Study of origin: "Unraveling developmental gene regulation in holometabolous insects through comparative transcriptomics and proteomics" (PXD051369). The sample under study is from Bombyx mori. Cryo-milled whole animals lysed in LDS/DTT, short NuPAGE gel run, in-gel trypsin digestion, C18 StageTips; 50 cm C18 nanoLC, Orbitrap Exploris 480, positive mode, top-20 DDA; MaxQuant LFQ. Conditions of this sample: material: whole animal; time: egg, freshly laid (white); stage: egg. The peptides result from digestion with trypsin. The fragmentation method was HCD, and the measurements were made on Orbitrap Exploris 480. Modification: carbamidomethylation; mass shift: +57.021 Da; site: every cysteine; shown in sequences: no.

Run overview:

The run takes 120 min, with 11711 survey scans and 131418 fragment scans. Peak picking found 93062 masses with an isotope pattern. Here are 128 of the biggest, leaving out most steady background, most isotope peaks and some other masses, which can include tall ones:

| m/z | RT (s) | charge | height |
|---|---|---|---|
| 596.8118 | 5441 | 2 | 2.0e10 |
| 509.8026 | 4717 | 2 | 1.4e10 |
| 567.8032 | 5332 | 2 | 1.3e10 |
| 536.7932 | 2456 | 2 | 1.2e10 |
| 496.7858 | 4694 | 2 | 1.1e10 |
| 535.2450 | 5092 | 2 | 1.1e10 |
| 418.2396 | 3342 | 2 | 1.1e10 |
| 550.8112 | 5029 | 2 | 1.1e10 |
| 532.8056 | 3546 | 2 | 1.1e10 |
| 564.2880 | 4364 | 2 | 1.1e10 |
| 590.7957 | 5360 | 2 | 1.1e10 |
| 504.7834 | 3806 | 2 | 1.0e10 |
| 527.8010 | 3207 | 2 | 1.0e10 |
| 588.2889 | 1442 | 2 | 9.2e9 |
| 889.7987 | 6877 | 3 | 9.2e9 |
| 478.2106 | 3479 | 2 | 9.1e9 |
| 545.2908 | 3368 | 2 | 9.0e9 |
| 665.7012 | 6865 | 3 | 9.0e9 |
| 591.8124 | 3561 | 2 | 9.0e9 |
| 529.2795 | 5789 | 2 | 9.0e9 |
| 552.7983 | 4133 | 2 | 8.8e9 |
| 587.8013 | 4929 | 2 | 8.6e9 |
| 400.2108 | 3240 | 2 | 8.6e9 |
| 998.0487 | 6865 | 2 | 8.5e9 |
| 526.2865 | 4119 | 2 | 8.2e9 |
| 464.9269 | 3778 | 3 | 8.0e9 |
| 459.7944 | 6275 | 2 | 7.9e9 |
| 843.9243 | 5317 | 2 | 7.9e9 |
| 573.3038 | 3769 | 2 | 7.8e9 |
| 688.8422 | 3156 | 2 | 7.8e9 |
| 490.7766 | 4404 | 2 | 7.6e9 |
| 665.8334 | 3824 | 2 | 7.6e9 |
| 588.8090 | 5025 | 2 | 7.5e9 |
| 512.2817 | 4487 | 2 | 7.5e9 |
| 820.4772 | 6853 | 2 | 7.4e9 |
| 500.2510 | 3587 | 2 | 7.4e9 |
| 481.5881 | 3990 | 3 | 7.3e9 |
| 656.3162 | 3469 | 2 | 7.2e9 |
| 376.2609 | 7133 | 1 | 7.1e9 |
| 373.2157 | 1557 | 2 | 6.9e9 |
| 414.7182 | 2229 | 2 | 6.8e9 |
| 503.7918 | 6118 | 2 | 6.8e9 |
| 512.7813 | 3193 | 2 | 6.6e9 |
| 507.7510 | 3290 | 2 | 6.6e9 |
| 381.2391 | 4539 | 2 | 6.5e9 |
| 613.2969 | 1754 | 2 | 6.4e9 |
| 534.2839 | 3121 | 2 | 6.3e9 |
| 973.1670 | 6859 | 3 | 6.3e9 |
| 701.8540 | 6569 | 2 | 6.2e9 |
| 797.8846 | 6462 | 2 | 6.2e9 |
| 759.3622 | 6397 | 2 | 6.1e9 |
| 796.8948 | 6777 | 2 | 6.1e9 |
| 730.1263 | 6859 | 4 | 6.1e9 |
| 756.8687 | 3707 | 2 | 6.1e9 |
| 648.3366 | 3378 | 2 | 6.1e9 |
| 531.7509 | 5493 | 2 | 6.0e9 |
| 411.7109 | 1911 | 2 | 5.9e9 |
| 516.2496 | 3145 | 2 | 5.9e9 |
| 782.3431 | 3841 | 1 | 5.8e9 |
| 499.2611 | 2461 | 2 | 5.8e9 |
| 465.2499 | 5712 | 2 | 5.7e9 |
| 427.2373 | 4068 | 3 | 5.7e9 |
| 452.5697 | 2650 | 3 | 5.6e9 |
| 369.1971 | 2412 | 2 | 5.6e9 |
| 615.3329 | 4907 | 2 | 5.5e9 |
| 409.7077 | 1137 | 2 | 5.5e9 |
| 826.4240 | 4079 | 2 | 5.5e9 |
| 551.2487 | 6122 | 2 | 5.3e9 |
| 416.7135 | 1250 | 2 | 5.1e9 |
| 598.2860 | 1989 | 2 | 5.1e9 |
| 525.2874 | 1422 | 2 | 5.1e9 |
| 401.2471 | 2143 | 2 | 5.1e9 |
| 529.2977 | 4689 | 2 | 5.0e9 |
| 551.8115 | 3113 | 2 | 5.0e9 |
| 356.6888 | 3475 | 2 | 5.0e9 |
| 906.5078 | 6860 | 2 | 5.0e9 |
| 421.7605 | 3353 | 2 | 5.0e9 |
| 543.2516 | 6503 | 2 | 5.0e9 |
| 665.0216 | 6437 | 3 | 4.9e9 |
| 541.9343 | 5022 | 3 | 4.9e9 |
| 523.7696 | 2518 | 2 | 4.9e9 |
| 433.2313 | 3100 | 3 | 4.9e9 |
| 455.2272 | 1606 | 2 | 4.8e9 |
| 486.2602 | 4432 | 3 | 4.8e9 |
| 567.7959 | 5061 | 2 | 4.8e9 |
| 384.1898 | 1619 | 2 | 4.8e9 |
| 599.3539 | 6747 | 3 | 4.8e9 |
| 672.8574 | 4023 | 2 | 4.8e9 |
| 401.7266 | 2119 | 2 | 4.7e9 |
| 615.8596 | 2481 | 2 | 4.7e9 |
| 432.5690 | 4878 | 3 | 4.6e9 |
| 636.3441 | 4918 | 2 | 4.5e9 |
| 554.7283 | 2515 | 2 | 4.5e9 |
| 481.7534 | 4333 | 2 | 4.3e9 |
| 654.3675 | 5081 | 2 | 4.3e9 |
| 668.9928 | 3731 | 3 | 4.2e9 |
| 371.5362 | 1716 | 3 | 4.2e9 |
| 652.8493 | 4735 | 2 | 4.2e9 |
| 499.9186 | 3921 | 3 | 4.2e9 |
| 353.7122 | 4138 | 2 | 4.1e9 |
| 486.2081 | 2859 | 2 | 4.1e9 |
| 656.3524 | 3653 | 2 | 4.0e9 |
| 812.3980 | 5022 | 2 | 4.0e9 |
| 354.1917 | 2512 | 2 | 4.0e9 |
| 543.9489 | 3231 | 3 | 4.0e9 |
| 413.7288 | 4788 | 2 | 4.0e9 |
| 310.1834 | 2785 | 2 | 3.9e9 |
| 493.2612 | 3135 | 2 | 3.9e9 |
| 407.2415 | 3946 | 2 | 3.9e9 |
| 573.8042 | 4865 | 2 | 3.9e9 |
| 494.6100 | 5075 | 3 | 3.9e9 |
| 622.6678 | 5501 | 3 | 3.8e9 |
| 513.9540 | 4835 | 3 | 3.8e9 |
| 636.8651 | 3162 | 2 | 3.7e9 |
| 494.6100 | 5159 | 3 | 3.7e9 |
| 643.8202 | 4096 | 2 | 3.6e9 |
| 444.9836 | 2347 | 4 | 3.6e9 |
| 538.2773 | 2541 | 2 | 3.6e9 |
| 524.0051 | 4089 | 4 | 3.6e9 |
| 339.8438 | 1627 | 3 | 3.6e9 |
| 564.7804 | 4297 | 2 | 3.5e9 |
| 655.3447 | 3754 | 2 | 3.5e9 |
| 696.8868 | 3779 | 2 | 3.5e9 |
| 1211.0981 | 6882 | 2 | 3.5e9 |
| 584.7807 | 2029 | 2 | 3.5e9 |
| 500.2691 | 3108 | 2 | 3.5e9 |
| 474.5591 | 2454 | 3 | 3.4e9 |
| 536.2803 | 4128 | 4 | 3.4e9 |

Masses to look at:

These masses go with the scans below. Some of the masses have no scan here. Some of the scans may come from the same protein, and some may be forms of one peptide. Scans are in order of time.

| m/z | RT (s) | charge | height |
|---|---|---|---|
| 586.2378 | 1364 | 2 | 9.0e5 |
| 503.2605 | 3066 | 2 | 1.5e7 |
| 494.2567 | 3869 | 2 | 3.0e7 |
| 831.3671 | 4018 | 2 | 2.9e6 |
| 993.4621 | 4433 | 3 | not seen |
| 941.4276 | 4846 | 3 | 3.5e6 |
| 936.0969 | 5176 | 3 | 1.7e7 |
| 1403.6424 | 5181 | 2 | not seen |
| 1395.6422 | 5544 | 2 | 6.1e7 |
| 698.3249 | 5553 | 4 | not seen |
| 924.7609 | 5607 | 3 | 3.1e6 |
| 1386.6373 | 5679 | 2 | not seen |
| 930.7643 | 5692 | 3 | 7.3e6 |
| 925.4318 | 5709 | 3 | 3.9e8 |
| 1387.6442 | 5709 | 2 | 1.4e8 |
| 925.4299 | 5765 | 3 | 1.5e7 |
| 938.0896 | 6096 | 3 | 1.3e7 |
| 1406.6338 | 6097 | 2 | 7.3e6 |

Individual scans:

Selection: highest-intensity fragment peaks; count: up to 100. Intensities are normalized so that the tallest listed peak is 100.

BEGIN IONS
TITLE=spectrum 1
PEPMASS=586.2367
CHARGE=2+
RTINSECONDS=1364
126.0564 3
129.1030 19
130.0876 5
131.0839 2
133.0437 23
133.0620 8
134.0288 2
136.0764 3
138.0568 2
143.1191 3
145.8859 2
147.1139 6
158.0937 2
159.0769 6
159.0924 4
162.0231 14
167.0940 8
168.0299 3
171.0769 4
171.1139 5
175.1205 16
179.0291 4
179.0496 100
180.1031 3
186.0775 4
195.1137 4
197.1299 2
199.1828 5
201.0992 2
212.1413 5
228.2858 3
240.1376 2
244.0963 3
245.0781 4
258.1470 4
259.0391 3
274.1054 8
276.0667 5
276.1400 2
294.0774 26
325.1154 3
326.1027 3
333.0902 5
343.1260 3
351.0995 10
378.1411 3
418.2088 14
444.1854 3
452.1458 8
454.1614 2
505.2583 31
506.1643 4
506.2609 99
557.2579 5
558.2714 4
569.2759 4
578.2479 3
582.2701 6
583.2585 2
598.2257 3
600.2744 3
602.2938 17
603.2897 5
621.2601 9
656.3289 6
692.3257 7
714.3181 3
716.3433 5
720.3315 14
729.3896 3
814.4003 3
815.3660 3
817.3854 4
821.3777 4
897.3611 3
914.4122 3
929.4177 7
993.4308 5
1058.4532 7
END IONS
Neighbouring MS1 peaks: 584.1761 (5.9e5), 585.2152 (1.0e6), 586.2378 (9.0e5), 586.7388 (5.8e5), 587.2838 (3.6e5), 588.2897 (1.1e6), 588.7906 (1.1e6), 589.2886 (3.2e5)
Assigned peaks: 133.0437 -> immonium C(cam), 179.0496 -> y1, 212.1413 -> b2-CH4SO, 240.1376 -> int VTG-H2O, 258.1470 -> int VTG, 274.1054 -> int TGD, 276.0667 -> y2-H2O, 276.1400 -> b2, 294.0774 -> y2, 333.0902 -> y3-H2O, 351.0995 -> y3, 452.1458 -> y4, 557.2579 -> b5-CH4SO, 621.2601 -> b5, 656.3289 -> b6-CH4SO, 720.3315 -> b6, 814.4003 -> b8-CH4SO, 821.3777 -> b7, 993.4308 -> b9
ID: KM[Oxidation]ETDVTGDC - confident, 99%

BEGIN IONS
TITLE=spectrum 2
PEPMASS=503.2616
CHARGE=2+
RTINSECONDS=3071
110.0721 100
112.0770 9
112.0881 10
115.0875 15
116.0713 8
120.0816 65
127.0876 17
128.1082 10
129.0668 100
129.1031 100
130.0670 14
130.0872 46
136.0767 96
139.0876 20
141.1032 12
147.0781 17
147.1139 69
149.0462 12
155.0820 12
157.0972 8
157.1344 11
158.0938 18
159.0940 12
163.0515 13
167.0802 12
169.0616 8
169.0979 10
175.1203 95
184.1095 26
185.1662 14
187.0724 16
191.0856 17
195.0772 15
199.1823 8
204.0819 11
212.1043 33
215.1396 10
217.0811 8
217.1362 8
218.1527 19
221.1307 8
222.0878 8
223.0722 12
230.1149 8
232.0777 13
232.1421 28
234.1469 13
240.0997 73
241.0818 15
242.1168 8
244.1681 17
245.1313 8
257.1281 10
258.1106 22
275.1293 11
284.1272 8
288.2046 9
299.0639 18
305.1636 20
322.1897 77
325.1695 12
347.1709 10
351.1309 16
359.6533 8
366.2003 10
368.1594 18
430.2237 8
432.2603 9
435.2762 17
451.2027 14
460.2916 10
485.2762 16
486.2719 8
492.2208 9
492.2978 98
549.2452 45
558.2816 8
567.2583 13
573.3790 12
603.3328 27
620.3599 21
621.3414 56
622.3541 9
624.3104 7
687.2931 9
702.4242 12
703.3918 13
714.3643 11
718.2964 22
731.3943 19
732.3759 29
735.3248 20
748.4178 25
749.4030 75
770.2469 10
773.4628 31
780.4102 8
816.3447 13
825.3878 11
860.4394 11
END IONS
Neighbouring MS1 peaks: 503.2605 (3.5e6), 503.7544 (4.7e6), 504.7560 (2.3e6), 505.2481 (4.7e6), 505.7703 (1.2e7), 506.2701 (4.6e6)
Assigned peaks: 112.0881 -> immonium R-NH3, 120.0816 -> immonium F, 158.0938 -> y1-NH3, 175.1203 -> y1, 230.1149 -> a2, 240.0997 -> b2-H2O, 241.0818 -> b2-NH3, 258.1106 -> b2, 305.1636 -> y2-NH3, 322.1897 -> y2, 366.2003 -> y6-NH3++, 368.1594 -> b3-H2O, 435.2762 -> y3, 492.2978 -> y4, 603.3328 -> y5-NH3, 620.3599 -> y5, 731.3943 -> y6-NH3, 748.4178 -> y6
ID: EQQQGLFR - confident, 99%

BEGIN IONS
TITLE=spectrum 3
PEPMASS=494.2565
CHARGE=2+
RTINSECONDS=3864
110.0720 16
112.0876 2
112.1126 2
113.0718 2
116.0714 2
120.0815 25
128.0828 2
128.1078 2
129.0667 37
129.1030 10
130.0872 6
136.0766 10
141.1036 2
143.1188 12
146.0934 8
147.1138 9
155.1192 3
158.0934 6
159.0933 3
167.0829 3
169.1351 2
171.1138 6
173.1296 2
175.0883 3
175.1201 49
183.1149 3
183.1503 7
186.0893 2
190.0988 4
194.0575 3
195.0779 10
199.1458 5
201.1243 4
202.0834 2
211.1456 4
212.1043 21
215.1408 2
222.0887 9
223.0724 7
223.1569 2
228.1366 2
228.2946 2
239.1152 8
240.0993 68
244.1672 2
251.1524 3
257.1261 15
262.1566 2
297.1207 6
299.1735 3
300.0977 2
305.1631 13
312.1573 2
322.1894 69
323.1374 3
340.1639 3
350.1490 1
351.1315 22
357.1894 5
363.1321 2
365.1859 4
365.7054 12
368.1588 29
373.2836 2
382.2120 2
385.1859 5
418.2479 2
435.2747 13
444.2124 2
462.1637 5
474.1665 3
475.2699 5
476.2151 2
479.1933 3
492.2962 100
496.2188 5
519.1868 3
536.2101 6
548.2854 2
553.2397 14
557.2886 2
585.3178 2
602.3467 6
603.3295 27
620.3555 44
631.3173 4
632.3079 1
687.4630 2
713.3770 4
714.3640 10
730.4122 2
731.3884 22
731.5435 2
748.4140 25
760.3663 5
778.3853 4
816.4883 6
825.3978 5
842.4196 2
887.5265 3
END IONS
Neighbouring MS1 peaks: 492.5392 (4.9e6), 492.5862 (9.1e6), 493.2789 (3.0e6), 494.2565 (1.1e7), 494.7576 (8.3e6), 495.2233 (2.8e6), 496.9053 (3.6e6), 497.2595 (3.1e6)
Relative to scan 2, this peptide measures about 18.01 Da lighter. Shared peaks include scan 2's y1, y2, y3, y4, y5 and y6. Moved by the same mass: that scan's b2 to 240.0993.
Assigned peaks: 112.0876 -> immonium R-NH3, 120.0815 -> immonium F, 143.1188 -> int GL-CO, 158.0934 -> y1-NH3, 171.1138 -> int GL, 175.1201 -> y1, 186.0893 -> int QG, 212.1043 -> a2, 222.0887 -> b2-H2O, 223.0724 -> b2-NH3, 240.0993 -> b2, 257.1261 -> int QQ, 299.1735 -> int QGL, 305.1631 -> y2-NH3, 322.1894 -> y2, 340.1639 -> a3, 350.1490 -> b3-H2O, 351.1315 -> b3-NH3, 368.1588 -> b3, 385.1859 -> int QQQ, 418.2479 -> y3-NH3, 435.2747 -> y3, 475.2699 -> y4-NH3, 479.1933 -> b4-NH3, 492.2962 -> y4, 496.2188 -> b4, 536.2101 -> b5-NH3, 553.2397 -> b5, 603.3295 -> y5-NH3, 620.3555 -> y5, 731.3884 -> y6-NH3, 748.4140 -> y6
ID: [Glu->pyro-Glu]-EQQQGLFR - likely, 75%

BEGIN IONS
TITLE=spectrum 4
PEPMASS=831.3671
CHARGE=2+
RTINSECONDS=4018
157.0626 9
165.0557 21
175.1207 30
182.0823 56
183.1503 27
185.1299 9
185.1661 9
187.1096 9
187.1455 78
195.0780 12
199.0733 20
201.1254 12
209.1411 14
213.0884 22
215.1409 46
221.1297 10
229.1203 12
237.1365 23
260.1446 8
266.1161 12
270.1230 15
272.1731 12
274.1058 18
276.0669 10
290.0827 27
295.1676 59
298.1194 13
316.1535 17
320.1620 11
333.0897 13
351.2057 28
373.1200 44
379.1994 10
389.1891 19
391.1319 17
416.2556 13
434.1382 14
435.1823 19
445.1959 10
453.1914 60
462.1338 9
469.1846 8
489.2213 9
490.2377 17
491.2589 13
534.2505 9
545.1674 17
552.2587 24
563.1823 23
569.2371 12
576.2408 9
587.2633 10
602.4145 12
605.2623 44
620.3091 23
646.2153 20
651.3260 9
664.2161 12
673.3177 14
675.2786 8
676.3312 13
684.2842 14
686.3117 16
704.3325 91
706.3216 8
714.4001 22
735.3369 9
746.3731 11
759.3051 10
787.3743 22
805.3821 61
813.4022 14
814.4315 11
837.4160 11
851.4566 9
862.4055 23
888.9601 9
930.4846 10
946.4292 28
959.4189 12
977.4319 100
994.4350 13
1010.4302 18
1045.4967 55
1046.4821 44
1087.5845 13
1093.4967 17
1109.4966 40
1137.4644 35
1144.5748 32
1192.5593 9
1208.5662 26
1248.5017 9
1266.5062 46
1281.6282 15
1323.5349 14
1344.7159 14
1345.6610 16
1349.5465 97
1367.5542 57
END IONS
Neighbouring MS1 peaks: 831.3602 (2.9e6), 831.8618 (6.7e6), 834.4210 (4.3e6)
Assigned peaks: 182.0823 -> y1, 260.1446 -> b2, 274.1058 -> int TGD, 295.1676 -> y2, 316.1535 -> int TDV, 333.0897 -> int GDC, 373.1200 -> int CET-H2O, 389.1891 -> b3, 391.1319 -> int CET, 434.1382 -> int TGDC, 445.1959 -> int ETDV, 462.1338 -> int GDCE, 489.2213 -> b9++, 490.2377 -> b4, 569.2371 -> b10++, 605.2623 -> b5, 675.2786 -> b12-H2O++, 684.2842 -> b12++, 704.3325 -> b6, 787.3743 -> b7-H2O, 805.3821 -> b7, 862.4055 -> b8, 959.4189 -> b9-H2O, 977.4319 -> b9, 1137.4644 -> b10, 1248.5017 -> b11-H2O, 1266.5062 -> b11, 1349.5465 -> b12-H2O, 1367.5542 -> b12
ID: KMETDVTGDCETLY - probable, 90%

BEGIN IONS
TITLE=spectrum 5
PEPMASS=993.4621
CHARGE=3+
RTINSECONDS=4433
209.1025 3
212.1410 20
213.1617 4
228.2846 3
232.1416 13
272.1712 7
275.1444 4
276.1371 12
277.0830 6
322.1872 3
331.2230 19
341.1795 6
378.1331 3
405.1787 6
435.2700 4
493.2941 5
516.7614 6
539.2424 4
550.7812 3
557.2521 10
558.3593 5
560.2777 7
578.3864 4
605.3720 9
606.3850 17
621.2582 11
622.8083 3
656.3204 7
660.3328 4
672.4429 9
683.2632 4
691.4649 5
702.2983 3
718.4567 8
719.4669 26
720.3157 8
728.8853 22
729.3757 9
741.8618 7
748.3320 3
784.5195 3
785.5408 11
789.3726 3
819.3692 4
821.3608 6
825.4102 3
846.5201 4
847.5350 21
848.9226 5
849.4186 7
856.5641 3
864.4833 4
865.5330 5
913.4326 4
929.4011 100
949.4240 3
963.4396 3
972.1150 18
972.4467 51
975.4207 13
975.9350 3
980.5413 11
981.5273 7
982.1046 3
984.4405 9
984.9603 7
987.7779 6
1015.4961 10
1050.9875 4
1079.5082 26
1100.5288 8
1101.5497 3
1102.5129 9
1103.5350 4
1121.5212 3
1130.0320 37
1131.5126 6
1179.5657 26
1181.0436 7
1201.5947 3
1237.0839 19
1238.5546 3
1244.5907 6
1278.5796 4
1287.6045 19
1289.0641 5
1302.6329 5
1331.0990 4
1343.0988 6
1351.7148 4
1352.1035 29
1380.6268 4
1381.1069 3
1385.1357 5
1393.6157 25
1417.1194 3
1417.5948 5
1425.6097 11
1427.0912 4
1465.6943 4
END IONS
Relative to scan 1, the neutral mass is about 1806.91 Da heavier. The peaks in common include that scan's b2, b5, b6 and b7.
Assigned peaks: 275.1444 -> y3++, 276.1371 -> b2, 277.0830 -> int M[Oxidation]E, 331.2230 -> y2, 341.1795 -> b3-CH4SO, 378.1331 -> int M[Oxidation]ET, 405.1787 -> b3, 516.7614 -> y8++, 557.2521 -> b5-CH4SO, 560.2777 -> y9++, 621.2582 -> b5, 656.3204 -> b6-CH4SO, 660.3328 -> y11++, 683.2632 -> b12-H2O++, 720.3157 -> b6, 741.8618 -> y12++, 748.3320 -> y5-NH3, 819.3692 -> y6-NH3, 821.3608 -> b7, 848.9226 -> y14++, 849.4186 -> y14++ isotope, 972.1150 -> precursor-CH4SO+++, 972.4467 -> precursor-CH4SO+++ isotope, 975.4207 -> b9-H2O, 984.9603 -> y16-NH3++, 987.7779 -> precursor-NH3+++, 1015.4961 -> y8-NH3, 1050.9875 -> y17++, 1079.5082 -> y18++, 1101.5497 -> y9-H2O, 1102.5129 -> y9-NH3, 1121.5212 -> y19-NH3++, 1130.0320 -> y19++, 1179.5657 -> y20++, 1201.5947 -> y10-NH3, 1237.0839 -> y21++, 1278.5796 -> y22-H2O++, 1287.6045 -> y22++, 1302.6329 -> y11-NH3, 1343.0988 -> y23-H2O++, 1352.1035 -> y23++, 1393.6157 -> b24-H2O++, 1417.1194 -> y24-NH3++, 1425.6097 -> y24++, 1465.6943 -> y12-NH3
ID: KM[Oxidation]ETDVTGDCETLYTVSPVASEW[Dioxidation]RR - probable, 85%

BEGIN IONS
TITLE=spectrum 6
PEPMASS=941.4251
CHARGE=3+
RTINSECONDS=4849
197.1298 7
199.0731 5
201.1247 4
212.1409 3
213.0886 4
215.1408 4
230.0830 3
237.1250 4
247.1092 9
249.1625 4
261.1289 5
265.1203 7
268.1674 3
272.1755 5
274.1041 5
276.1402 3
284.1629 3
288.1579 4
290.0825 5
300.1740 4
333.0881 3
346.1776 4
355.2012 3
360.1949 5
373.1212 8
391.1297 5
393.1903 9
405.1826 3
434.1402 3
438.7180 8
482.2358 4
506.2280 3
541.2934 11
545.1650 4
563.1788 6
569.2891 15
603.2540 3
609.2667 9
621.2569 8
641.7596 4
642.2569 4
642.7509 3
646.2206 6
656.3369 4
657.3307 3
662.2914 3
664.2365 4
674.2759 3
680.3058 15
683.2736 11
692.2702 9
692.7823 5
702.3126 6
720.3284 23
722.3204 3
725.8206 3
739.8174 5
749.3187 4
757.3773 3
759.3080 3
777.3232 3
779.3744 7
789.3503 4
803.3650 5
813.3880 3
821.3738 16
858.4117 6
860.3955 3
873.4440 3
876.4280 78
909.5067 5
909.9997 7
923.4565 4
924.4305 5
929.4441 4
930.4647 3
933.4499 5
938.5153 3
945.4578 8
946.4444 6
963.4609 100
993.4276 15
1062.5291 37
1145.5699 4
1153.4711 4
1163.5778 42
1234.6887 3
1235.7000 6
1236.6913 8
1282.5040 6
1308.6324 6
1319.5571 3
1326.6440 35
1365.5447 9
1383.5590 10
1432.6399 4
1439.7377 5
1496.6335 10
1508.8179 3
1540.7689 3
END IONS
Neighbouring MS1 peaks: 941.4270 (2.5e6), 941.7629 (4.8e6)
Compared with scan 5, the neutral mass is about 156.11 Da lighter. Recurring here: scan 5's b2, b3, b5, b6 and b7.
Assigned peaks: 197.1298 -> int PV, 201.1247 -> int VT, 212.1409 -> b2-CH4SO, 215.1408 -> int TL, 237.1250 -> int YT-CO, 247.1092 -> int YT-H2O, 265.1203 -> int YT, 268.1674 -> int PVA, 274.1041 -> int TGD, 276.1402 -> b2, 284.1629 -> int VSP, 288.1579 -> int TVS, 290.0825 -> int CE, 333.0881 -> int GDC, 355.2012 -> int SPVA, 373.1212 -> int CET-H2O, 391.1297 -> int CET, 393.1903 -> y2, 405.1826 -> b3, 434.1402 -> int TGDC, 438.7180 -> y7++, 482.2358 -> y8++, 506.2280 -> b4, 603.2540 -> b5-H2O, 609.2667 -> y4, 621.2569 -> b5, 641.7596 -> b11++, 642.2569 -> b11++ isotope, 662.2914 -> y5-H2O, 680.3058 -> y5, 683.2736 -> b12-H2O++, 702.3126 -> b6-H2O, 720.3284 -> b6, 739.8174 -> b13-H2O++, 757.3773 -> b7-CH4SO, 779.3744 -> y6, 803.3650 -> b7-H2O, 821.3738 -> b7, 858.4117 -> y7-H2O, 860.3955 -> b8-H2O, 876.4280 -> y7, 945.4578 -> y8-H2O, 946.4444 -> y8-NH3, 963.4609 -> y8, 993.4276 -> b9, 1062.5291 -> y9, 1145.5699 -> y10-H2O, 1153.4711 -> b10, 1163.5778 -> y10, 1282.5040 -> b11, 1308.6324 -> y11-H2O, 1319.5571 -> b12-CH4SO, 1326.6440 -> y11, 1365.5447 -> b12-H2O, 1383.5590 -> b12, 1432.6399 -> b13-CH4SO, 1439.7377 -> y12, 1496.6335 -> b13, 1540.7689 -> y13
ID: KM[Oxidation]ETDVTGDCETLYTVSPVASEW[Dioxidation]R - probable, 90%

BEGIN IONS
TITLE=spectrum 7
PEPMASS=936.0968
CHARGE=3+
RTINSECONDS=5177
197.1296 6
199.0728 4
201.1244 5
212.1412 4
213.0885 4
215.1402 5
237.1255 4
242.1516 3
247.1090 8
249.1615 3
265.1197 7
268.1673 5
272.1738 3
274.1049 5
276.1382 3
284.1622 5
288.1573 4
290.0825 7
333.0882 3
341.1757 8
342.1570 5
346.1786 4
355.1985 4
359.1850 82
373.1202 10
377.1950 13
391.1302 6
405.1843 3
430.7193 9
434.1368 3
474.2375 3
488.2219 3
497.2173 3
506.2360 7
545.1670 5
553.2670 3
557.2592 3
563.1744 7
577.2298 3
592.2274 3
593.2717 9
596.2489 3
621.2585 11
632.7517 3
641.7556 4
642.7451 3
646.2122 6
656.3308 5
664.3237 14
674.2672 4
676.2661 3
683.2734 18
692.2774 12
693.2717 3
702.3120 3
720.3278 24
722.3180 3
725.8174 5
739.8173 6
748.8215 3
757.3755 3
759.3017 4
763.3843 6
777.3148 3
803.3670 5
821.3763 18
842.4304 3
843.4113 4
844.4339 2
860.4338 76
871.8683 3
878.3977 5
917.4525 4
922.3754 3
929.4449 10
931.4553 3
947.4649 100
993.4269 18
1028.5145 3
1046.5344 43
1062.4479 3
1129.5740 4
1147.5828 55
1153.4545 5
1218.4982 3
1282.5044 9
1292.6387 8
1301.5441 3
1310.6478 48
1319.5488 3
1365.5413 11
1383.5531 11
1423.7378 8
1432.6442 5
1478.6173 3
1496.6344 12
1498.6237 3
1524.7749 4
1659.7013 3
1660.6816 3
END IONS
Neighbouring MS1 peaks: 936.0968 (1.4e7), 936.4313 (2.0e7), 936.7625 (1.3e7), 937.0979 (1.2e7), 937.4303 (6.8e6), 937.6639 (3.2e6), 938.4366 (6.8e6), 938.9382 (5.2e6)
Compared with scan 6, the neutral mass is about 15.98 Da lighter. The peaks in common include that scan's b6, b7, b9, b10, b11, b11++, b12 and b13. Shifted by that mass, divided by the ion's charge: scan 6's y2 to 377.1950, y4 to 593.2717, y6 to 763.3843, y7 to 860.4338, y7++ to 430.7193.
Assigned peaks: 197.1296 -> int PV, 201.1244 -> int VT, 212.1412 -> b2-CH4SO, 215.1402 -> int TL, 237.1255 -> int YT-CO, 247.1090 -> int YT-H2O, 265.1197 -> int YT, 268.1673 -> int PVA, 274.1049 -> int TGD, 276.1382 -> b2, 284.1622 -> int VSP, 288.1573 -> int TVS, 290.0825 -> int CE, 333.0882 -> int GDC, 355.1985 -> int SPVA, 359.1850 -> y2-H2O, 373.1202 -> int CET-H2O, 377.1950 -> y2, 391.1302 -> int CET, 405.1843 -> b3, 430.7193 -> y7++, 434.1368 -> int TGDC, 474.2375 -> y8++, 488.2219 -> b4-H2O, 497.2173 -> b9++, 506.2360 -> b4, 557.2592 -> b5-CH4SO, 577.2298 -> b10++, 593.2717 -> y4, 621.2585 -> b5, 632.7517 -> b11-H2O++, 641.7556 -> b11++, 656.3308 -> b6-CH4SO, 683.2734 -> b12-H2O++, 692.2774 -> b12++, 702.3120 -> b6-H2O, 720.3278 -> b6, 739.8173 -> b13-H2O++, 748.8215 -> b13++, 757.3755 -> b7-CH4SO, 763.3843 -> y6, 803.3670 -> b7-H2O, 821.3763 -> b7, 842.4304 -> y7-H2O, 843.4113 -> y7-NH3, 860.4338 -> y7, 871.8683 -> b15-H2O++, 878.3977 -> b8, 929.4449 -> y8-H2O, 947.4649 -> y8, 993.4269 -> b9, 1028.5145 -> y9-H2O, 1046.5344 -> y9, 1129.5740 -> y10-H2O, 1147.5828 -> y10, 1153.4545 -> b10, 1218.4982 -> b11-CH4SO, 1282.5044 -> b11, 1292.6387 -> y11-H2O, 1310.6478 -> y11, 1319.5488 -> b12-CH4SO, 1365.5413 -> b12-H2O, 1383.5531 -> b12, 1423.7378 -> y12, 1432.6442 -> b13-CH4SO, 1478.6173 -> b13-H2O, 1496.6344 -> b13, 1524.7749 -> y13, 1659.7013 -> b14
ID: KM[Oxidation]ETDVTGDCETLYTVSPVASEW[Oxidation]R - likely, 75%

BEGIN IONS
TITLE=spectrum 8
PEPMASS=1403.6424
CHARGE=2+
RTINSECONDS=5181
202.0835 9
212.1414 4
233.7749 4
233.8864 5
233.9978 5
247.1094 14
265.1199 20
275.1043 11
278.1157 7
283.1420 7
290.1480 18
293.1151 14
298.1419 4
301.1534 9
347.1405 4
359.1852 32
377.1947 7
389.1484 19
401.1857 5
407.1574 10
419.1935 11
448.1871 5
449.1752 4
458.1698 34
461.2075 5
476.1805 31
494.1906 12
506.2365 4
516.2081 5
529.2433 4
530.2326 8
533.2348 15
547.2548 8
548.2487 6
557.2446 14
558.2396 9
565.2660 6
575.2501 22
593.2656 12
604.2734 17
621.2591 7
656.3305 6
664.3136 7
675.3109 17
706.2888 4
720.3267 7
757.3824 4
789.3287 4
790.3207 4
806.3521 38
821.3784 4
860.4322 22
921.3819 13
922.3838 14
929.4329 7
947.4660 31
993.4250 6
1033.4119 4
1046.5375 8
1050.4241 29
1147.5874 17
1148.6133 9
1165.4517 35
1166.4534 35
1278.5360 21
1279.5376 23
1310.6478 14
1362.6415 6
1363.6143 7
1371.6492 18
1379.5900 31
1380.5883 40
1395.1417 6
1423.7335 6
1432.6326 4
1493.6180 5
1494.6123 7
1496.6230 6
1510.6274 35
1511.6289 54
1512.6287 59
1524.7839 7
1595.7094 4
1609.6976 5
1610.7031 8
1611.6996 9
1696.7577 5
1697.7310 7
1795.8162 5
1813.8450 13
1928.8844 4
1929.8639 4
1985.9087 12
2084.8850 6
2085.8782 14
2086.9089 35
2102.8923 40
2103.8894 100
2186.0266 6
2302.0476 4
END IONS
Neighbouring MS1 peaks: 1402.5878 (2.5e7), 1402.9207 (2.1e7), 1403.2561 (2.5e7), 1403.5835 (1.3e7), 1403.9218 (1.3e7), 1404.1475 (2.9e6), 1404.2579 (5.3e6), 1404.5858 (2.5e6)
Against scan 6, the neutral mass is about 15.98 Da lighter. Recurring here: that scan's b4, b5, b6, b7, b9 and b13. Moved by the same mass: scan 6's y5 to 664.3136, y7 to 860.4322, y8 to 947.4660, y9 to 1046.5375, y10 to 1147.5874.
Assigned peaks: 212.1414 -> b2-CH4SO, 359.1852 -> y2-H2O, 377.1947 -> y2, 506.2365 -> b4, 593.2656 -> y4, 621.2591 -> b5, 656.3305 -> b6-CH4SO, 664.3136 -> y5, 720.3267 -> b6, 757.3824 -> b7-CH4SO, 821.3784 -> b7, 860.4322 -> y7, 929.4329 -> b9-CH4SO, 947.4660 -> y8, 993.4250 -> b9, 1046.5375 -> y9, 1147.5874 -> y10, 1310.6478 -> y11, 1371.6492 -> precursor-CH4SO++, 1395.1417 -> precursor-NH3++, 1423.7335 -> y12, 1432.6326 -> b13-CH4SO, 1496.6230 -> b13, 1524.7839 -> y13, 1595.7094 -> b14-CH4SO, 1696.7577 -> b15-CH4SO, 1795.8162 -> b16-CH4SO, 1813.8450 -> y15, 1928.8844 -> y16, 1985.9087 -> y17, 2186.0266 -> y19
ID: KM[Oxidation]ETDVTGDCETLYTVSPVASEW[Oxidation]R - likely, 75%

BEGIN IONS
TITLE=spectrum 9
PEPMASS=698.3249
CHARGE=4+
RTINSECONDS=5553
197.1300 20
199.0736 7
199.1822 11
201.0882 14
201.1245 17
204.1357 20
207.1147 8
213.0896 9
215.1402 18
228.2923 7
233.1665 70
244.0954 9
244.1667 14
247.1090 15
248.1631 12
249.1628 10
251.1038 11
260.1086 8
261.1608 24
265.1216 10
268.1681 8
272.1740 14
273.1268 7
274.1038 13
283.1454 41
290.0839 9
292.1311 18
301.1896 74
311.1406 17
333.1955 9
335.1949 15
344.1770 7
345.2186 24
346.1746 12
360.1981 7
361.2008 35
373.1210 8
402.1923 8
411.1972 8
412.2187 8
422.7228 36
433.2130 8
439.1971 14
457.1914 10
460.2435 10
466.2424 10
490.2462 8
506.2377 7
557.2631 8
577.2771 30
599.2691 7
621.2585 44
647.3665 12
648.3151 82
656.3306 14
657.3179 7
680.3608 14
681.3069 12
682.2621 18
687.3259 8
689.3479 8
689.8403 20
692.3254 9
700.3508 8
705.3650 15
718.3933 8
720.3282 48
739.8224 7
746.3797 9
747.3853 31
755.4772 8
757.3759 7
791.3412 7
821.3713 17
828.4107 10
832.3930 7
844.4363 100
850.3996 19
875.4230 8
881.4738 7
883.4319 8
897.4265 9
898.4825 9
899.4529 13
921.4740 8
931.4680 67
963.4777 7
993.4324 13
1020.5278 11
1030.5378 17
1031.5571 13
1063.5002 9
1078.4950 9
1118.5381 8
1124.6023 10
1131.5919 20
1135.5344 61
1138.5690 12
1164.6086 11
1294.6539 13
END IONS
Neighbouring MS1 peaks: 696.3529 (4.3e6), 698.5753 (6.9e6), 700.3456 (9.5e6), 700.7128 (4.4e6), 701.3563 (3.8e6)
Relative to scan 6, this peptide measures about 31.98 Da lighter. Shared peaks include that scan's b4, b5, b6, b7 and b9. Shifted by that mass: that scan's y2 to 361.2008, y4 to 577.2771, y5 to 648.3151, y6 to 747.3853, y7 to 844.4363.
Assigned peaks: 268.1681 -> int PVA, 274.1038 -> int TGD, 344.1770 -> y2-NH3, 361.2008 -> y2, 402.1923 -> b7-H2O++, 411.1972 -> b7++, 422.7228 -> y7++, 466.2424 -> y8++, 490.2462 -> y3, 506.2377 -> b4, 557.2631 -> b5-CH4SO, 577.2771 -> y4, 621.2585 -> b5, 648.3151 -> y5, 656.3306 -> b6-CH4SO, 720.3282 -> b6, 739.8224 -> b13-H2O++, 746.3797 -> y13-NH3++, 747.3853 -> y6, 757.3759 -> b7-CH4SO, 821.3713 -> b7, 844.4363 -> y7, 931.4680 -> y8, 993.4324 -> b9, 1030.5378 -> y9, 1131.5919 -> y10, 1294.6539 -> y11
ID: KM[Oxidation]ETDVTGDCETLYTVSPVASEWR - confident, 99%

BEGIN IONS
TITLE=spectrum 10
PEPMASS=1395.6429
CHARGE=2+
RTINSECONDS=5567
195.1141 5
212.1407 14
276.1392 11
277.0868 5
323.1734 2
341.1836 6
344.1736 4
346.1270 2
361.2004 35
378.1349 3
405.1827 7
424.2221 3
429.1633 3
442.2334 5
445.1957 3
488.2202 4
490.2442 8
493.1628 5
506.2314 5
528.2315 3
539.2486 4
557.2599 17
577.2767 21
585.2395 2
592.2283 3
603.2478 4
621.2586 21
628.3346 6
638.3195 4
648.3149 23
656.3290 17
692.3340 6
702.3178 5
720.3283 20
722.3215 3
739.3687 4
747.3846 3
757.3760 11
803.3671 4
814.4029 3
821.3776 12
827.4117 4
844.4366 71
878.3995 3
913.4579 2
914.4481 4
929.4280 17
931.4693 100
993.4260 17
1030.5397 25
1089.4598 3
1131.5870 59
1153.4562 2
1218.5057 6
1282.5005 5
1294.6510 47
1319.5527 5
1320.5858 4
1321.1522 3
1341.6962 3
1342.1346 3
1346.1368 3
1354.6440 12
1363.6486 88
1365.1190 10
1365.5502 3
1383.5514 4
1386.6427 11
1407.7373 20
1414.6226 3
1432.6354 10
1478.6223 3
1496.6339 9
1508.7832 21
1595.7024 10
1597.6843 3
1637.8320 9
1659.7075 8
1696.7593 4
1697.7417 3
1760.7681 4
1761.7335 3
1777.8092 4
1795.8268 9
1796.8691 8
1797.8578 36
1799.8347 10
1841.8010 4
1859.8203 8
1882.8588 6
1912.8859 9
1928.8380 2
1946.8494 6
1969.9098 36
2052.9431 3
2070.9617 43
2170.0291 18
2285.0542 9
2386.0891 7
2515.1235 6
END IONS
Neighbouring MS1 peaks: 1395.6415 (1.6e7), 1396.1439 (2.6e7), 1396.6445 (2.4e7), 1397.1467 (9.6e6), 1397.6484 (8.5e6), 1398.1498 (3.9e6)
The same neutral mass as scan 9, in a different charge state and at about the same time. Shared peaks include scan 9's y4, y5, y6, y7, y8, y9, y10 and y11.
Assigned peaks: 212.1407 -> b2-CH4SO, 276.1392 -> b2, 277.0868 -> int M[Oxidation]E, 341.1836 -> b3-CH4SO, 344.1736 -> y2-NH3, 346.1270 -> int ETD, 361.2004 -> y2, 378.1349 -> int M[Oxidation]ET, 405.1827 -> b3, 442.2334 -> b4-CH4SO, 445.1957 -> int ETDV, 488.2202 -> b4-H2O, 490.2442 -> y3, 493.1628 -> int M[Oxidation]ETD, 506.2314 -> b4, 557.2599 -> b5-CH4SO, 577.2767 -> y4, 603.2478 -> b5-H2O, 621.2586 -> b5, 648.3149 -> y5, 656.3290 -> b6-CH4SO, 692.3340 -> a6, 702.3178 -> b6-H2O, 720.3283 -> b6, 747.3846 -> y6, 757.3760 -> b7-CH4SO, 803.3671 -> b7-H2O, 814.4029 -> b8-CH4SO, 821.3776 -> b7, 827.4117 -> y7-NH3, 844.4366 -> y7, 878.3995 -> b8, 913.4579 -> y8-H2O, 914.4481 -> y8-NH3, 929.4280 -> b9-CH4SO, 931.4693 -> y8, 993.4260 -> b9, 1030.5397 -> y9, 1089.4598 -> b10-CH4SO, 1131.5870 -> y10, 1153.4562 -> b10, 1218.5057 -> b11-CH4SO, 1282.5005 -> b11, 1294.6510 -> y11, 1319.5527 -> b12-CH4SO, 1363.6486 -> precursor-CH4SO++, 1365.5502 -> b12-H2O, 1383.5514 -> b12, 1386.6427 -> precursor-H2O++, 1407.7373 -> y12, 1432.6354 -> b13-CH4SO, 1478.6223 -> b13-H2O, 1496.6339 -> b13, 1508.7832 -> y13, 1595.7024 -> b14-CH4SO, 1637.8320 -> y14, 1659.7075 -> b14, 1696.7593 -> b15-CH4SO, 1795.8268 -> b16-CH4SO, 1797.8578 -> y15, 1841.8010 -> b16-H2O, 1859.8203 -> b16, 1882.8588 -> b17-CH4SO, 1912.8859 -> y16, 1928.8380 -> b17-H2O, 1946.8494 -> b17, 1969.9098 -> y17, 2052.9431 -> y18-H2O, 2070.9617 -> y18, 2170.0291 -> y19, 2285.0542 -> y20, 2386.0891 -> y21
ID: KM[Oxidation]ETDVTGDCETLYTVSPVASEWR - confident, 99%

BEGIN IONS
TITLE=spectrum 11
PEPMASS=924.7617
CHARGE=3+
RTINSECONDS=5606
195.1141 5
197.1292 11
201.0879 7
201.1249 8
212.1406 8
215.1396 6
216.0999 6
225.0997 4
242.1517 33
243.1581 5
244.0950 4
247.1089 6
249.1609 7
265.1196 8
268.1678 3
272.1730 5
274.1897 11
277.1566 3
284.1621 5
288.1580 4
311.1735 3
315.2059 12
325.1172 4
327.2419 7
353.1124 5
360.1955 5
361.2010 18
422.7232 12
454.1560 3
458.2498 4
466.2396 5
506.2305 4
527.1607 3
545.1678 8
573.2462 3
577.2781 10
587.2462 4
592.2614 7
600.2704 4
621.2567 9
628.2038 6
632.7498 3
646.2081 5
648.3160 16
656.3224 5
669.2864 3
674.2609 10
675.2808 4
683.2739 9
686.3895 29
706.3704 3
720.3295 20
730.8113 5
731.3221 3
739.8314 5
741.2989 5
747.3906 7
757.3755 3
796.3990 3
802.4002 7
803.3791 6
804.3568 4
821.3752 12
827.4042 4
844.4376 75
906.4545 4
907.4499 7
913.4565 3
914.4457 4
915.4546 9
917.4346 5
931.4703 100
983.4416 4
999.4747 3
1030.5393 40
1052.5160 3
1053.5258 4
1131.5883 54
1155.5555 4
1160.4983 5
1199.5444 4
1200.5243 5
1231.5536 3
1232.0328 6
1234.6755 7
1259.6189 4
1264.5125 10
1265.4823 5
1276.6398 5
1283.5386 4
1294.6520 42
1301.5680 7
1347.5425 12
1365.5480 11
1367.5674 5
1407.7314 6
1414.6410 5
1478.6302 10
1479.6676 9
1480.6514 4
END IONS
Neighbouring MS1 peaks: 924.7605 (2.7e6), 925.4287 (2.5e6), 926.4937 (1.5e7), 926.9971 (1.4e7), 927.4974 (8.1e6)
Relative to scan 9, the neutral mass is about 18.01 Da lighter. The peaks in common include scan 9's y6, y7, y7++, y8, y8++, y9, y10 and y11.
Assigned peaks: 197.1292 -> int PV, 201.1249 -> int VT, 212.1406 -> b2-CH4SO, 215.1396 -> int TL, 247.1089 -> int YT-H2O, 249.1609 -> int LY-CO, 265.1196 -> int YT, 268.1678 -> int PVA, 277.1566 -> int LY, 284.1621 -> int VSP, 288.1580 -> int TVS, 361.2010 -> y2, 422.7232 -> y7++, 466.2396 -> y8++, 506.2305 -> b4, 577.2781 -> y4, 621.2567 -> b5, 632.7498 -> b11++, 648.3160 -> y5, 683.2739 -> b12++, 720.3295 -> b6, 730.8113 -> b13-H2O++, 747.3906 -> y6, 757.3755 -> b7-CH4SO, 804.3568 -> b7-NH3, 821.3752 -> b7, 827.4042 -> y7-NH3, 844.4376 -> y7, 913.4565 -> y8-H2O, 914.4457 -> y8-NH3, 931.4703 -> y8, 1030.5393 -> y9, 1131.5883 -> y10, 1276.6398 -> y11-H2O, 1294.6520 -> y11, 1365.5480 -> b12, 1407.7314 -> y12, 1478.6302 -> b13
ID: KM[Oxidation]ETDVTGD[Dehydrated]CETLYTVSPVASEWR - possible, 60%; KM[Oxidation]ETDVTGDCE[Dehydrated]TLYTVSPVASEWR - unlikely, 25%

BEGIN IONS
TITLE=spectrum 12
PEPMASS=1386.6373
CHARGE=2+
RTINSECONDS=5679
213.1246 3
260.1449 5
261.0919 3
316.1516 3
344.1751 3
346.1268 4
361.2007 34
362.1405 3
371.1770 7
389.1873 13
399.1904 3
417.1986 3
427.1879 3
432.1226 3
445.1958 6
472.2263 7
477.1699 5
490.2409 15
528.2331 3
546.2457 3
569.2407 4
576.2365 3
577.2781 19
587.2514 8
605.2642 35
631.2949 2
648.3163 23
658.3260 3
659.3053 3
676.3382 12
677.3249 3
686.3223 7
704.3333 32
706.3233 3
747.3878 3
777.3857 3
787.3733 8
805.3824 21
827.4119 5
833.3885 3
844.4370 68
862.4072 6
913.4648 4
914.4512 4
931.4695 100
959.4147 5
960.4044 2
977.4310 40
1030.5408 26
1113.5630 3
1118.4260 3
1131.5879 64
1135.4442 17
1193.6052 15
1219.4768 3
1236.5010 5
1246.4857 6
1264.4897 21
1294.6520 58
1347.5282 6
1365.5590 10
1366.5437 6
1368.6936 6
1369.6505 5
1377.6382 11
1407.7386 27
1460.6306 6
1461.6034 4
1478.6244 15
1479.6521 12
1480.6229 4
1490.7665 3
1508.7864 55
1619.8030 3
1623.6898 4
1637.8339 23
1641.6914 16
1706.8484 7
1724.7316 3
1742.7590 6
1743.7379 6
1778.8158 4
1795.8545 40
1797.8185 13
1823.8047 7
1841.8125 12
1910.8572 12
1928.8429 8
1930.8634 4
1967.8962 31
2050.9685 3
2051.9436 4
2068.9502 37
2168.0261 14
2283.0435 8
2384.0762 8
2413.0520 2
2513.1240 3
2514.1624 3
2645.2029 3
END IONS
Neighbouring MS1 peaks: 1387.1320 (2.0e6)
Assigned peaks: 344.1751 -> y2-NH3, 361.2007 -> y2, 399.1904 -> int TD[Dehydrated]VT, 427.1879 -> int ETD[Dehydrated]V, 490.2409 -> y3, 577.2781 -> y4, 631.2949 -> y5-NH3, 648.3163 -> y5, 747.3878 -> y6, 827.4119 -> y7-NH3, 844.4370 -> y7, 913.4648 -> y8-H2O, 914.4512 -> y8-NH3, 931.4695 -> y8, 1030.5408 -> y9, 1118.4260 -> b10-NH3, 1131.5879 -> y10, 1135.4442 -> b10, 1236.5010 -> a11, 1246.4857 -> b11-H2O, 1264.4897 -> b11, 1294.6520 -> y11, 1347.5282 -> b12-H2O, 1377.6382 -> precursor-H2O++, 1407.7386 -> y12, 1461.6034 -> b13-NH3, 1478.6244 -> b13, 1490.7665 -> y13-H2O, 1508.7864 -> y13, 1623.6898 -> b14-H2O, 1637.8339 -> y14, 1641.6914 -> b14, 1724.7316 -> b15-H2O, 1823.8047 -> b16-H2O, 1841.8125 -> b16, 1928.8429 -> b17, 2283.0435 -> b21
ID: KM[Oxidation]ETD[Dehydrated]VTGDCETLYTVSPVASEWR - unlikely, 25%; KM[Oxidation]ETDVTGD[Dehydrated]CETLYTVSPVASEWR - unlikely, 20%; KM[Oxidation]ET[Dehydrated]DVTGDCETLYTVSPVASEWR - unlikely, 15%; KM[Oxidation]ETDVT[Dehydrated]GDCETLYTVSPVASEWR - unlikely, 15%

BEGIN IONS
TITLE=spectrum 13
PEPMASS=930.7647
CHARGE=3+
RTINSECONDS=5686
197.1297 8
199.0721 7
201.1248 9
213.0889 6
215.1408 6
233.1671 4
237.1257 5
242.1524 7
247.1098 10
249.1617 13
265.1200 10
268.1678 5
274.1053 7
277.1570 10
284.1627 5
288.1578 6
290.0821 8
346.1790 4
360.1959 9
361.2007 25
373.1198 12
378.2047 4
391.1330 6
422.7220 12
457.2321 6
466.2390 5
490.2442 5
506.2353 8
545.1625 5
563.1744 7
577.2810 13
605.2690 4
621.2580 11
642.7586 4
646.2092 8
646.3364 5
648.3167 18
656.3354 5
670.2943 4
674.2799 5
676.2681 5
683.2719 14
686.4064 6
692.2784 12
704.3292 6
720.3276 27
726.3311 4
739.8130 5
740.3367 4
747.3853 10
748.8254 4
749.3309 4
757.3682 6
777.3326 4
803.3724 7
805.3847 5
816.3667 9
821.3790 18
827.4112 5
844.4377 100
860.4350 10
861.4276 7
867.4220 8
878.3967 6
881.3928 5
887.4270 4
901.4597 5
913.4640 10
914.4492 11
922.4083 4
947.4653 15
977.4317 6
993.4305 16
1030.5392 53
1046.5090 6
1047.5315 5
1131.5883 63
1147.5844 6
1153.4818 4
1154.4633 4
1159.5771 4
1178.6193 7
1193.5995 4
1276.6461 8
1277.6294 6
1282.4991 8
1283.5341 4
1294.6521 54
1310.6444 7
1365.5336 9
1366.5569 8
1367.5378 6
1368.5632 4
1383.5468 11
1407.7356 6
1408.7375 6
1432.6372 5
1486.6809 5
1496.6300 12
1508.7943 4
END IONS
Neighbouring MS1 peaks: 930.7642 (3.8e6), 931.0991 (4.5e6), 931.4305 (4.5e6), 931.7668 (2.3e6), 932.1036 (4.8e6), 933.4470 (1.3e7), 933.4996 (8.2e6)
The same neutral mass as scan 10, at another charge, but 2 min later. Recurring here: that scan's y5, y6, y7, y9, y10, y11, y12 and y13.
Assigned peaks: 197.1297 -> int PV, 201.1248 -> int VT, 215.1408 -> int TL, 237.1257 -> int YT-CO, 247.1098 -> int YT-H2O, 249.1617 -> int LY-CO, 265.1200 -> int YT, 268.1678 -> int PVA, 274.1053 -> int TGD, 277.1570 -> int LY, 284.1627 -> int VSP, 288.1578 -> int TVS, 290.0821 -> int CE, 360.1959 -> int TLY-H2O, 361.2007 -> y2, 373.1198 -> int CET-H2O, 378.2047 -> int TLY, 391.1330 -> int CET, 422.7220 -> y7++, 457.2321 -> y8-H2O++, 466.2390 -> y8++, 490.2442 -> y3, 506.2353 -> b4, 577.2810 -> y4, 621.2580 -> b5, 648.3167 -> y5, 683.2719 -> b12-H2O++, 692.2784 -> b12++, 720.3276 -> b6, 739.8130 -> b13-H2O++, 747.3853 -> y6, 748.8254 -> b13++, 749.3309 -> b13++ isotope, 803.3724 -> b7-H2O, 821.3790 -> b7, 827.4112 -> y7-NH3, 844.4377 -> y7, 878.3967 -> b8, 913.4640 -> y8-H2O, 914.4492 -> y8-NH3, 993.4305 -> b9, 1030.5392 -> y9, 1131.5883 -> y10, 1276.6461 -> y11-H2O, 1277.6294 -> y11-NH3, 1282.4991 -> b11, 1294.6521 -> y11, 1365.5336 -> b12-H2O, 1383.5468 -> b12, 1407.7356 -> y12, 1408.7375 -> y12 isotope, 1432.6372 -> b13-CH4SO, 1496.6300 -> b13, 1508.7943 -> y13
ID: KM[Oxidation]ETDVTGDCETLYTVSPVASEWR - confident, 99%

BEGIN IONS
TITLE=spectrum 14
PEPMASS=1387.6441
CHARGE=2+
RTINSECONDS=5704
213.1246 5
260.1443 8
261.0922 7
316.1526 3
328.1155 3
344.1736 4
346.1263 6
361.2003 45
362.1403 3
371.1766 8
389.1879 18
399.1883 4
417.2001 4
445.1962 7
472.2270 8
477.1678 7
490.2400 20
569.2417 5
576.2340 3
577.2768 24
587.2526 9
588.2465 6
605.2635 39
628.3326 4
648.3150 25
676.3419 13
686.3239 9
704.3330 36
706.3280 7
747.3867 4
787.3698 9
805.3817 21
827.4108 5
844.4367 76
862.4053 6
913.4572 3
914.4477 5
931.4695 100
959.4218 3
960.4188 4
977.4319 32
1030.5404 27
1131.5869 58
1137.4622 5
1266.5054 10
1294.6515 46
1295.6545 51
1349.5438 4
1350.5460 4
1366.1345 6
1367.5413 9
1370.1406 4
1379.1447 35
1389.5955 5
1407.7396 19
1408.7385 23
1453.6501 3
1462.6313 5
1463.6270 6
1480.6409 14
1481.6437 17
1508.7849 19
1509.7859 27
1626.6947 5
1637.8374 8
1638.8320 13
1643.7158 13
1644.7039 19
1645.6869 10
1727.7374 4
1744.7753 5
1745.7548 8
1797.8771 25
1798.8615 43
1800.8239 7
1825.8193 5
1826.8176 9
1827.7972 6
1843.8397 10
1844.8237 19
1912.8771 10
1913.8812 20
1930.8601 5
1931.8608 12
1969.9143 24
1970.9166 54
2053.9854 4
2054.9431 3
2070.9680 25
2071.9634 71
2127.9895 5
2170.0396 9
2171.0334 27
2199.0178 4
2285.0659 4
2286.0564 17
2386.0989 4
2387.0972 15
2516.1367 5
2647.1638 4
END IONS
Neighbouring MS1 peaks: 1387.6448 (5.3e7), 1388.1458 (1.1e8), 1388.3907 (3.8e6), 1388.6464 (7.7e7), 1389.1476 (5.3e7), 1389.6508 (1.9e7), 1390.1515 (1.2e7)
Compared with scan 9, this peptide measures about 16.00 Da lighter. The peaks in common include that scan's y4, y5, y6, y7, y8, y9, y10 and y11. Moved by the same mass: that scan's b4 to 490.2400, b5 to 605.2635, b6 to 704.3330, b7 to 805.3817, b9 to 977.4319.
Assigned peaks: 260.1443 -> b2, 261.0922 -> int ME, 316.1526 -> int TDV, 328.1155 -> int ETD-H2O, 344.1736 -> y2-NH3, 346.1263 -> int ETD, 361.2003 -> y2, 362.1403 -> int MET, 371.1766 -> b3-H2O, 389.1879 -> b3, 417.2001 -> int TDVT, 445.1962 -> int ETDV, 472.2270 -> b4-H2O, 477.1678 -> int METD, 490.2400 -> b4, 577.2768 -> y4, 587.2526 -> b5-H2O, 605.2635 -> b5, 648.3150 -> y5, 676.3419 -> a6, 686.3239 -> b6-H2O, 704.3330 -> b6, 747.3867 -> y6, 787.3698 -> b7-H2O, 805.3817 -> b7, 827.4108 -> y7-NH3, 844.4367 -> y7, 862.4053 -> b8, 913.4572 -> y8-H2O, 914.4477 -> y8-NH3, 931.4695 -> y8, 959.4218 -> b9-H2O, 977.4319 -> b9, 1030.5404 -> y9, 1131.5869 -> y10, 1137.4622 -> b10, 1266.5054 -> b11, 1294.6515 -> y11, 1295.6545 -> y11 isotope, 1349.5438 -> b12-H2O, 1350.5460 -> b12-H2O isotope, 1379.1447 -> precursor-NH3++, 1407.7396 -> y12, 1408.7385 -> y12 isotope, 1462.6313 -> b13-H2O, 1463.6270 -> b13-NH3, 1480.6409 -> b13, 1481.6437 -> b13 isotope, 1508.7849 -> y13, 1509.7859 -> y13 isotope, 1626.6947 -> b14-NH3, 1637.8374 -> y14, 1638.8320 -> y14 isotope, 1643.7158 -> b14, 1727.7374 -> b15-NH3, 1797.8771 -> y15, 1825.8193 -> b16-H2O, 1826.8176 -> b16-H2O isotope, 1843.8397 -> b16, 1912.8771 -> y16, 1913.8812 -> y16 isotope, 1930.8601 -> b17, 1931.8608 -> b17 isotope, 1969.9143 -> y17, 1970.9166 -> y17 isotope, 2070.9680 -> y18, 2170.0396 -> y19, 2285.0659 -> b21, 2386.0989 -> y21
ID: KMETDVTGDCETLYTVSPVASEWR - confident, 99%

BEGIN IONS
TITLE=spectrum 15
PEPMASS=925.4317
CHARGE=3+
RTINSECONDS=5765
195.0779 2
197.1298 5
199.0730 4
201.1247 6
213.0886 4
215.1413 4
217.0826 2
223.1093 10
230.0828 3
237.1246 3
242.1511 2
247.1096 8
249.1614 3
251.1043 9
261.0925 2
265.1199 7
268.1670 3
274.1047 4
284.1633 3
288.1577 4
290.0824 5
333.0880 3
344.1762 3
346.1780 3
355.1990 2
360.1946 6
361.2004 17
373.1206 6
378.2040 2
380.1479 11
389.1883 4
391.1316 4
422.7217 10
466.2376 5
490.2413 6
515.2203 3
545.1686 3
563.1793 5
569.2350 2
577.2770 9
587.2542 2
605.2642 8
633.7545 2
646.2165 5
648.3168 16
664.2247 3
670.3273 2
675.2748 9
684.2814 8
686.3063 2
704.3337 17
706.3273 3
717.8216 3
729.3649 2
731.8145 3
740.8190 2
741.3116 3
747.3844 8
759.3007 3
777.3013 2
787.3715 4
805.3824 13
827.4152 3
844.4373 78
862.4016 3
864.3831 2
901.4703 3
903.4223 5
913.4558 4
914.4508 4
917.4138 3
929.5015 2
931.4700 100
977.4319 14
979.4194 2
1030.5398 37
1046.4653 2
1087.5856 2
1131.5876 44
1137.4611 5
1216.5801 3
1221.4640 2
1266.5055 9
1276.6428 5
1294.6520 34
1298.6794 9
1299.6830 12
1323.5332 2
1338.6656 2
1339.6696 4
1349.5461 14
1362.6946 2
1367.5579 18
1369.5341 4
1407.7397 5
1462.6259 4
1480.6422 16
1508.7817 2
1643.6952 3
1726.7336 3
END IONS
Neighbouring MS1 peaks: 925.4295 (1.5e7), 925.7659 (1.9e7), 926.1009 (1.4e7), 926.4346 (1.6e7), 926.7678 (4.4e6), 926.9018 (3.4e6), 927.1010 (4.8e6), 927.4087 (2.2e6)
The same neutral mass as scan 14, at another charge. Recurring here: that scan's y6, y7, y8, y9, y10, y11, y12 and y13.
Assigned peaks: 197.1298 -> int PV, 199.0730 -> int TD-H2O, 201.1247 -> int VT, 215.1413 -> int TL, 217.0826 -> int TD, 237.1246 -> int YT-CO, 247.1096 -> int YT-H2O, 261.0925 -> int ME, 265.1199 -> int YT, 268.1670 -> int PVA, 274.1047 -> int TGD, 284.1633 -> int VSP, 288.1577 -> int TVS, 290.0824 -> int CE, 333.0880 -> int GDC, 344.1762 -> y2-NH3, 355.1990 -> int SPVA, 360.1946 -> int TLY-H2O, 361.2004 -> y2, 373.1206 -> int CET-H2O, 378.2040 -> int TLY, 389.1883 -> b3, 391.1316 -> int CET, 422.7217 -> y7++, 466.2376 -> y8++, 490.2413 -> b4, 569.2350 -> b10++, 577.2770 -> y4, 587.2542 -> b5-H2O, 605.2642 -> b5, 633.7545 -> b11++, 648.3168 -> y5, 670.3273 -> int PVASEW, 675.2748 -> b12-H2O++, 684.2814 -> b12++, 704.3337 -> b6, 731.8145 -> b13-H2O++, 740.8190 -> b13++, 747.3844 -> y6, 787.3715 -> b7-H2O, 805.3824 -> b7, 827.4152 -> y7-NH3, 844.4373 -> y7, 862.4016 -> b8, 913.4558 -> y8-H2O, 914.4508 -> y8-NH3, 931.4700 -> y8, 977.4319 -> b9, 1030.5398 -> y9, 1131.5876 -> y10, 1137.4611 -> b10, 1266.5055 -> b11, 1276.6428 -> y11-H2O, 1294.6520 -> y11, 1349.5461 -> b12-H2O, 1367.5579 -> b12, 1407.7397 -> y12, 1462.6259 -> b13-H2O, 1480.6422 -> b13, 1508.7817 -> y13, 1643.6952 -> b14, 1726.7336 -> b15-H2O
ID: KMETDVTGDCETLYTVSPVASEWR - confident, 99%

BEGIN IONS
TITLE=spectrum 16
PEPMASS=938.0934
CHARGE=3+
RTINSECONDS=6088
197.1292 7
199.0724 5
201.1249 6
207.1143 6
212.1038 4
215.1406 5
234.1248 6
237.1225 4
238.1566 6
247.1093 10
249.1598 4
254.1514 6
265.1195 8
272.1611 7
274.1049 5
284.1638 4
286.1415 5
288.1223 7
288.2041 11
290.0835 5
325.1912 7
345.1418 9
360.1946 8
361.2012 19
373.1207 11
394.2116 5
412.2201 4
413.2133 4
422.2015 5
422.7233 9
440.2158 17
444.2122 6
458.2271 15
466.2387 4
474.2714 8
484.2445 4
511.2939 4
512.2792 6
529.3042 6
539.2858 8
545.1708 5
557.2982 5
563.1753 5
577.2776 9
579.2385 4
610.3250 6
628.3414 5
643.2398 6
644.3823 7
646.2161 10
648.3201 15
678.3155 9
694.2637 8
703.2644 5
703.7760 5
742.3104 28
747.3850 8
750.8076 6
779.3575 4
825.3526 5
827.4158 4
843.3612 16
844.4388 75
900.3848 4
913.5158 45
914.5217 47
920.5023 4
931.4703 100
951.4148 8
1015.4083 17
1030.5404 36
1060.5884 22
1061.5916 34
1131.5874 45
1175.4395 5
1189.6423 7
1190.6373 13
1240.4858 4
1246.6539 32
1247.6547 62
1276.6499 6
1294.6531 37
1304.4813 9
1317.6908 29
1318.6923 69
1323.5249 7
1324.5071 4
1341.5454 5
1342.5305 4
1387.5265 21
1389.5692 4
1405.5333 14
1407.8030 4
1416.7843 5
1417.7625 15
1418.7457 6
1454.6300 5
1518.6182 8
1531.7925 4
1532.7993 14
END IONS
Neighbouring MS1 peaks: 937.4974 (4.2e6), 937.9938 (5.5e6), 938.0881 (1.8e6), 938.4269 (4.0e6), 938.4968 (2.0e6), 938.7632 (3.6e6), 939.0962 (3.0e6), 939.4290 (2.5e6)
Compared with scan 13, this peptide measures about 21.99 Da heavier. The peaks in common include scan 13's y5, y6, y7, y7++, y8++, y9, y10 and y11. Shifted by that mass: that scan's b5 to 643.2398, b6 to 742.3104, b7 to 843.3612, b8 to 900.3848, b9 to 1015.4083.
Assigned peaks: 197.1292 -> int PV, 201.1249 -> int VT, 215.1406 -> int TL, 247.1093 -> int YT-H2O, 265.1195 -> int YT, 274.1049 -> int TGD, 284.1638 -> int VSP, 288.1223 -> int ASE, 290.0835 -> int CE, 361.2012 -> y2, 422.7233 -> y7++, 466.2387 -> y8++, 484.2445 -> int PVASE, 557.2982 -> y10-H2O++, 577.2776 -> y4, 643.2398 -> b5, 648.3201 -> y5, 678.3155 -> b6-CH4SO, 694.2637 -> b12-H2O++, 703.2644 -> b12++, 742.3104 -> b6, 747.3850 -> y6, 750.8076 -> b13-H2O++, 779.3575 -> b7-CH4SO, 825.3526 -> b7-H2O, 827.4158 -> y7-NH3, 843.3612 -> b7, 844.4388 -> y7, 900.3848 -> b8, 931.4703 -> y8, 951.4148 -> b9-CH4SO, 1015.4083 -> b9, 1030.5404 -> y9, 1131.5874 -> y10, 1175.4395 -> b10, 1240.4858 -> b11-CH4SO, 1276.6499 -> y11-H2O, 1294.6531 -> y11, 1304.4813 -> b11, 1387.5265 -> b12-H2O, 1405.5333 -> b12, 1518.6182 -> b13
ID: KM[Oxidation]ETDVTGDCETLYTVSPVASEWR with a sodium ion in place of a proton (+21.982 Da); the site is not settled - probable, 90%

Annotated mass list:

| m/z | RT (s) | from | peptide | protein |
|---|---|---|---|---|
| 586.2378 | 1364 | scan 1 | KM[Oxidation]ETDVTGDC | VG |
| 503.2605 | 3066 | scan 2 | EQQQGLFR | VG |
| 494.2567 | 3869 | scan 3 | [Glu->pyro-Glu]-EQQQGLFR (uncertain) | VG, if the peptide is right |
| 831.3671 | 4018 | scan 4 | KMETDVTGDCETLY | VG |
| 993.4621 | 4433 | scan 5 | KM[Oxidation]ETDVTGDCETLYTVSPVASEW[Dioxidation]RR | VG |
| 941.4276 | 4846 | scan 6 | KM[Oxidation]ETDVTGDCETLYTVSPVASEW[Dioxidation]R | VG |
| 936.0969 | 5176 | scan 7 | KM[Oxidation]ETDVTGDCETLYTVSPVASEW[Oxidation]R (uncertain) | VG, if the peptide is right |
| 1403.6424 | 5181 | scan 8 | KM[Oxidation]ETDVTGDCETLYTVSPVASEW[Oxidation]R (uncertain) | VG, if the peptide is right |
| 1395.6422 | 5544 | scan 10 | KM[Oxidation]ETDVTGDCETLYTVSPVASEWR | VG |
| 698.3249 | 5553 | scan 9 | KM[Oxidation]ETDVTGDCETLYTVSPVASEWR | VG |
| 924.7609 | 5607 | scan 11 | KM[Oxidation]ETDVTGD[Dehydrated]CETLYTVSPVASEWR (site uncertain) | VG |
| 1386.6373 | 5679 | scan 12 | KM[Oxidation]ETD[Dehydrated]VTGDCETLYTVSPVASEWR (only a guess) | VG, if the peptide is right |
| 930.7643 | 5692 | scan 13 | KM[Oxidation]ETDVTGDCETLYTVSPVASEWR | VG |
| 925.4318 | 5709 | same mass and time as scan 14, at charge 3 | KMETDVTGDCETLYTVSPVASEWR | VG |
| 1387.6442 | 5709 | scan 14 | KMETDVTGDCETLYTVSPVASEWR | VG |
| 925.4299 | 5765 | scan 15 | KMETDVTGDCETLYTVSPVASEWR | VG |
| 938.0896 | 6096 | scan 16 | KM[Oxidation]ETDVTGDCETLYTVSPVASEWR with a sodium ion in place of a proton (+21.982 Da); the site is not settled | VG |
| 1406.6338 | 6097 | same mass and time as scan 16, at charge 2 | KM[Oxidation]ETDVTGDCETLYTVSPVASEWR and a sodium ion in place of a proton (+21.982 Da), position not fixed by the fragments | VG |

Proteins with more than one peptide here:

- Scans 1, 2, 4, 5, 6, 9, 10, 11, 13, 14, 15 and 16: 5 peptides of Vitellogenin (VG, Q27309). These scans cover residues 167-199 of its 1782 residues. Scans 3, 7, 8 and 12 may belong here too.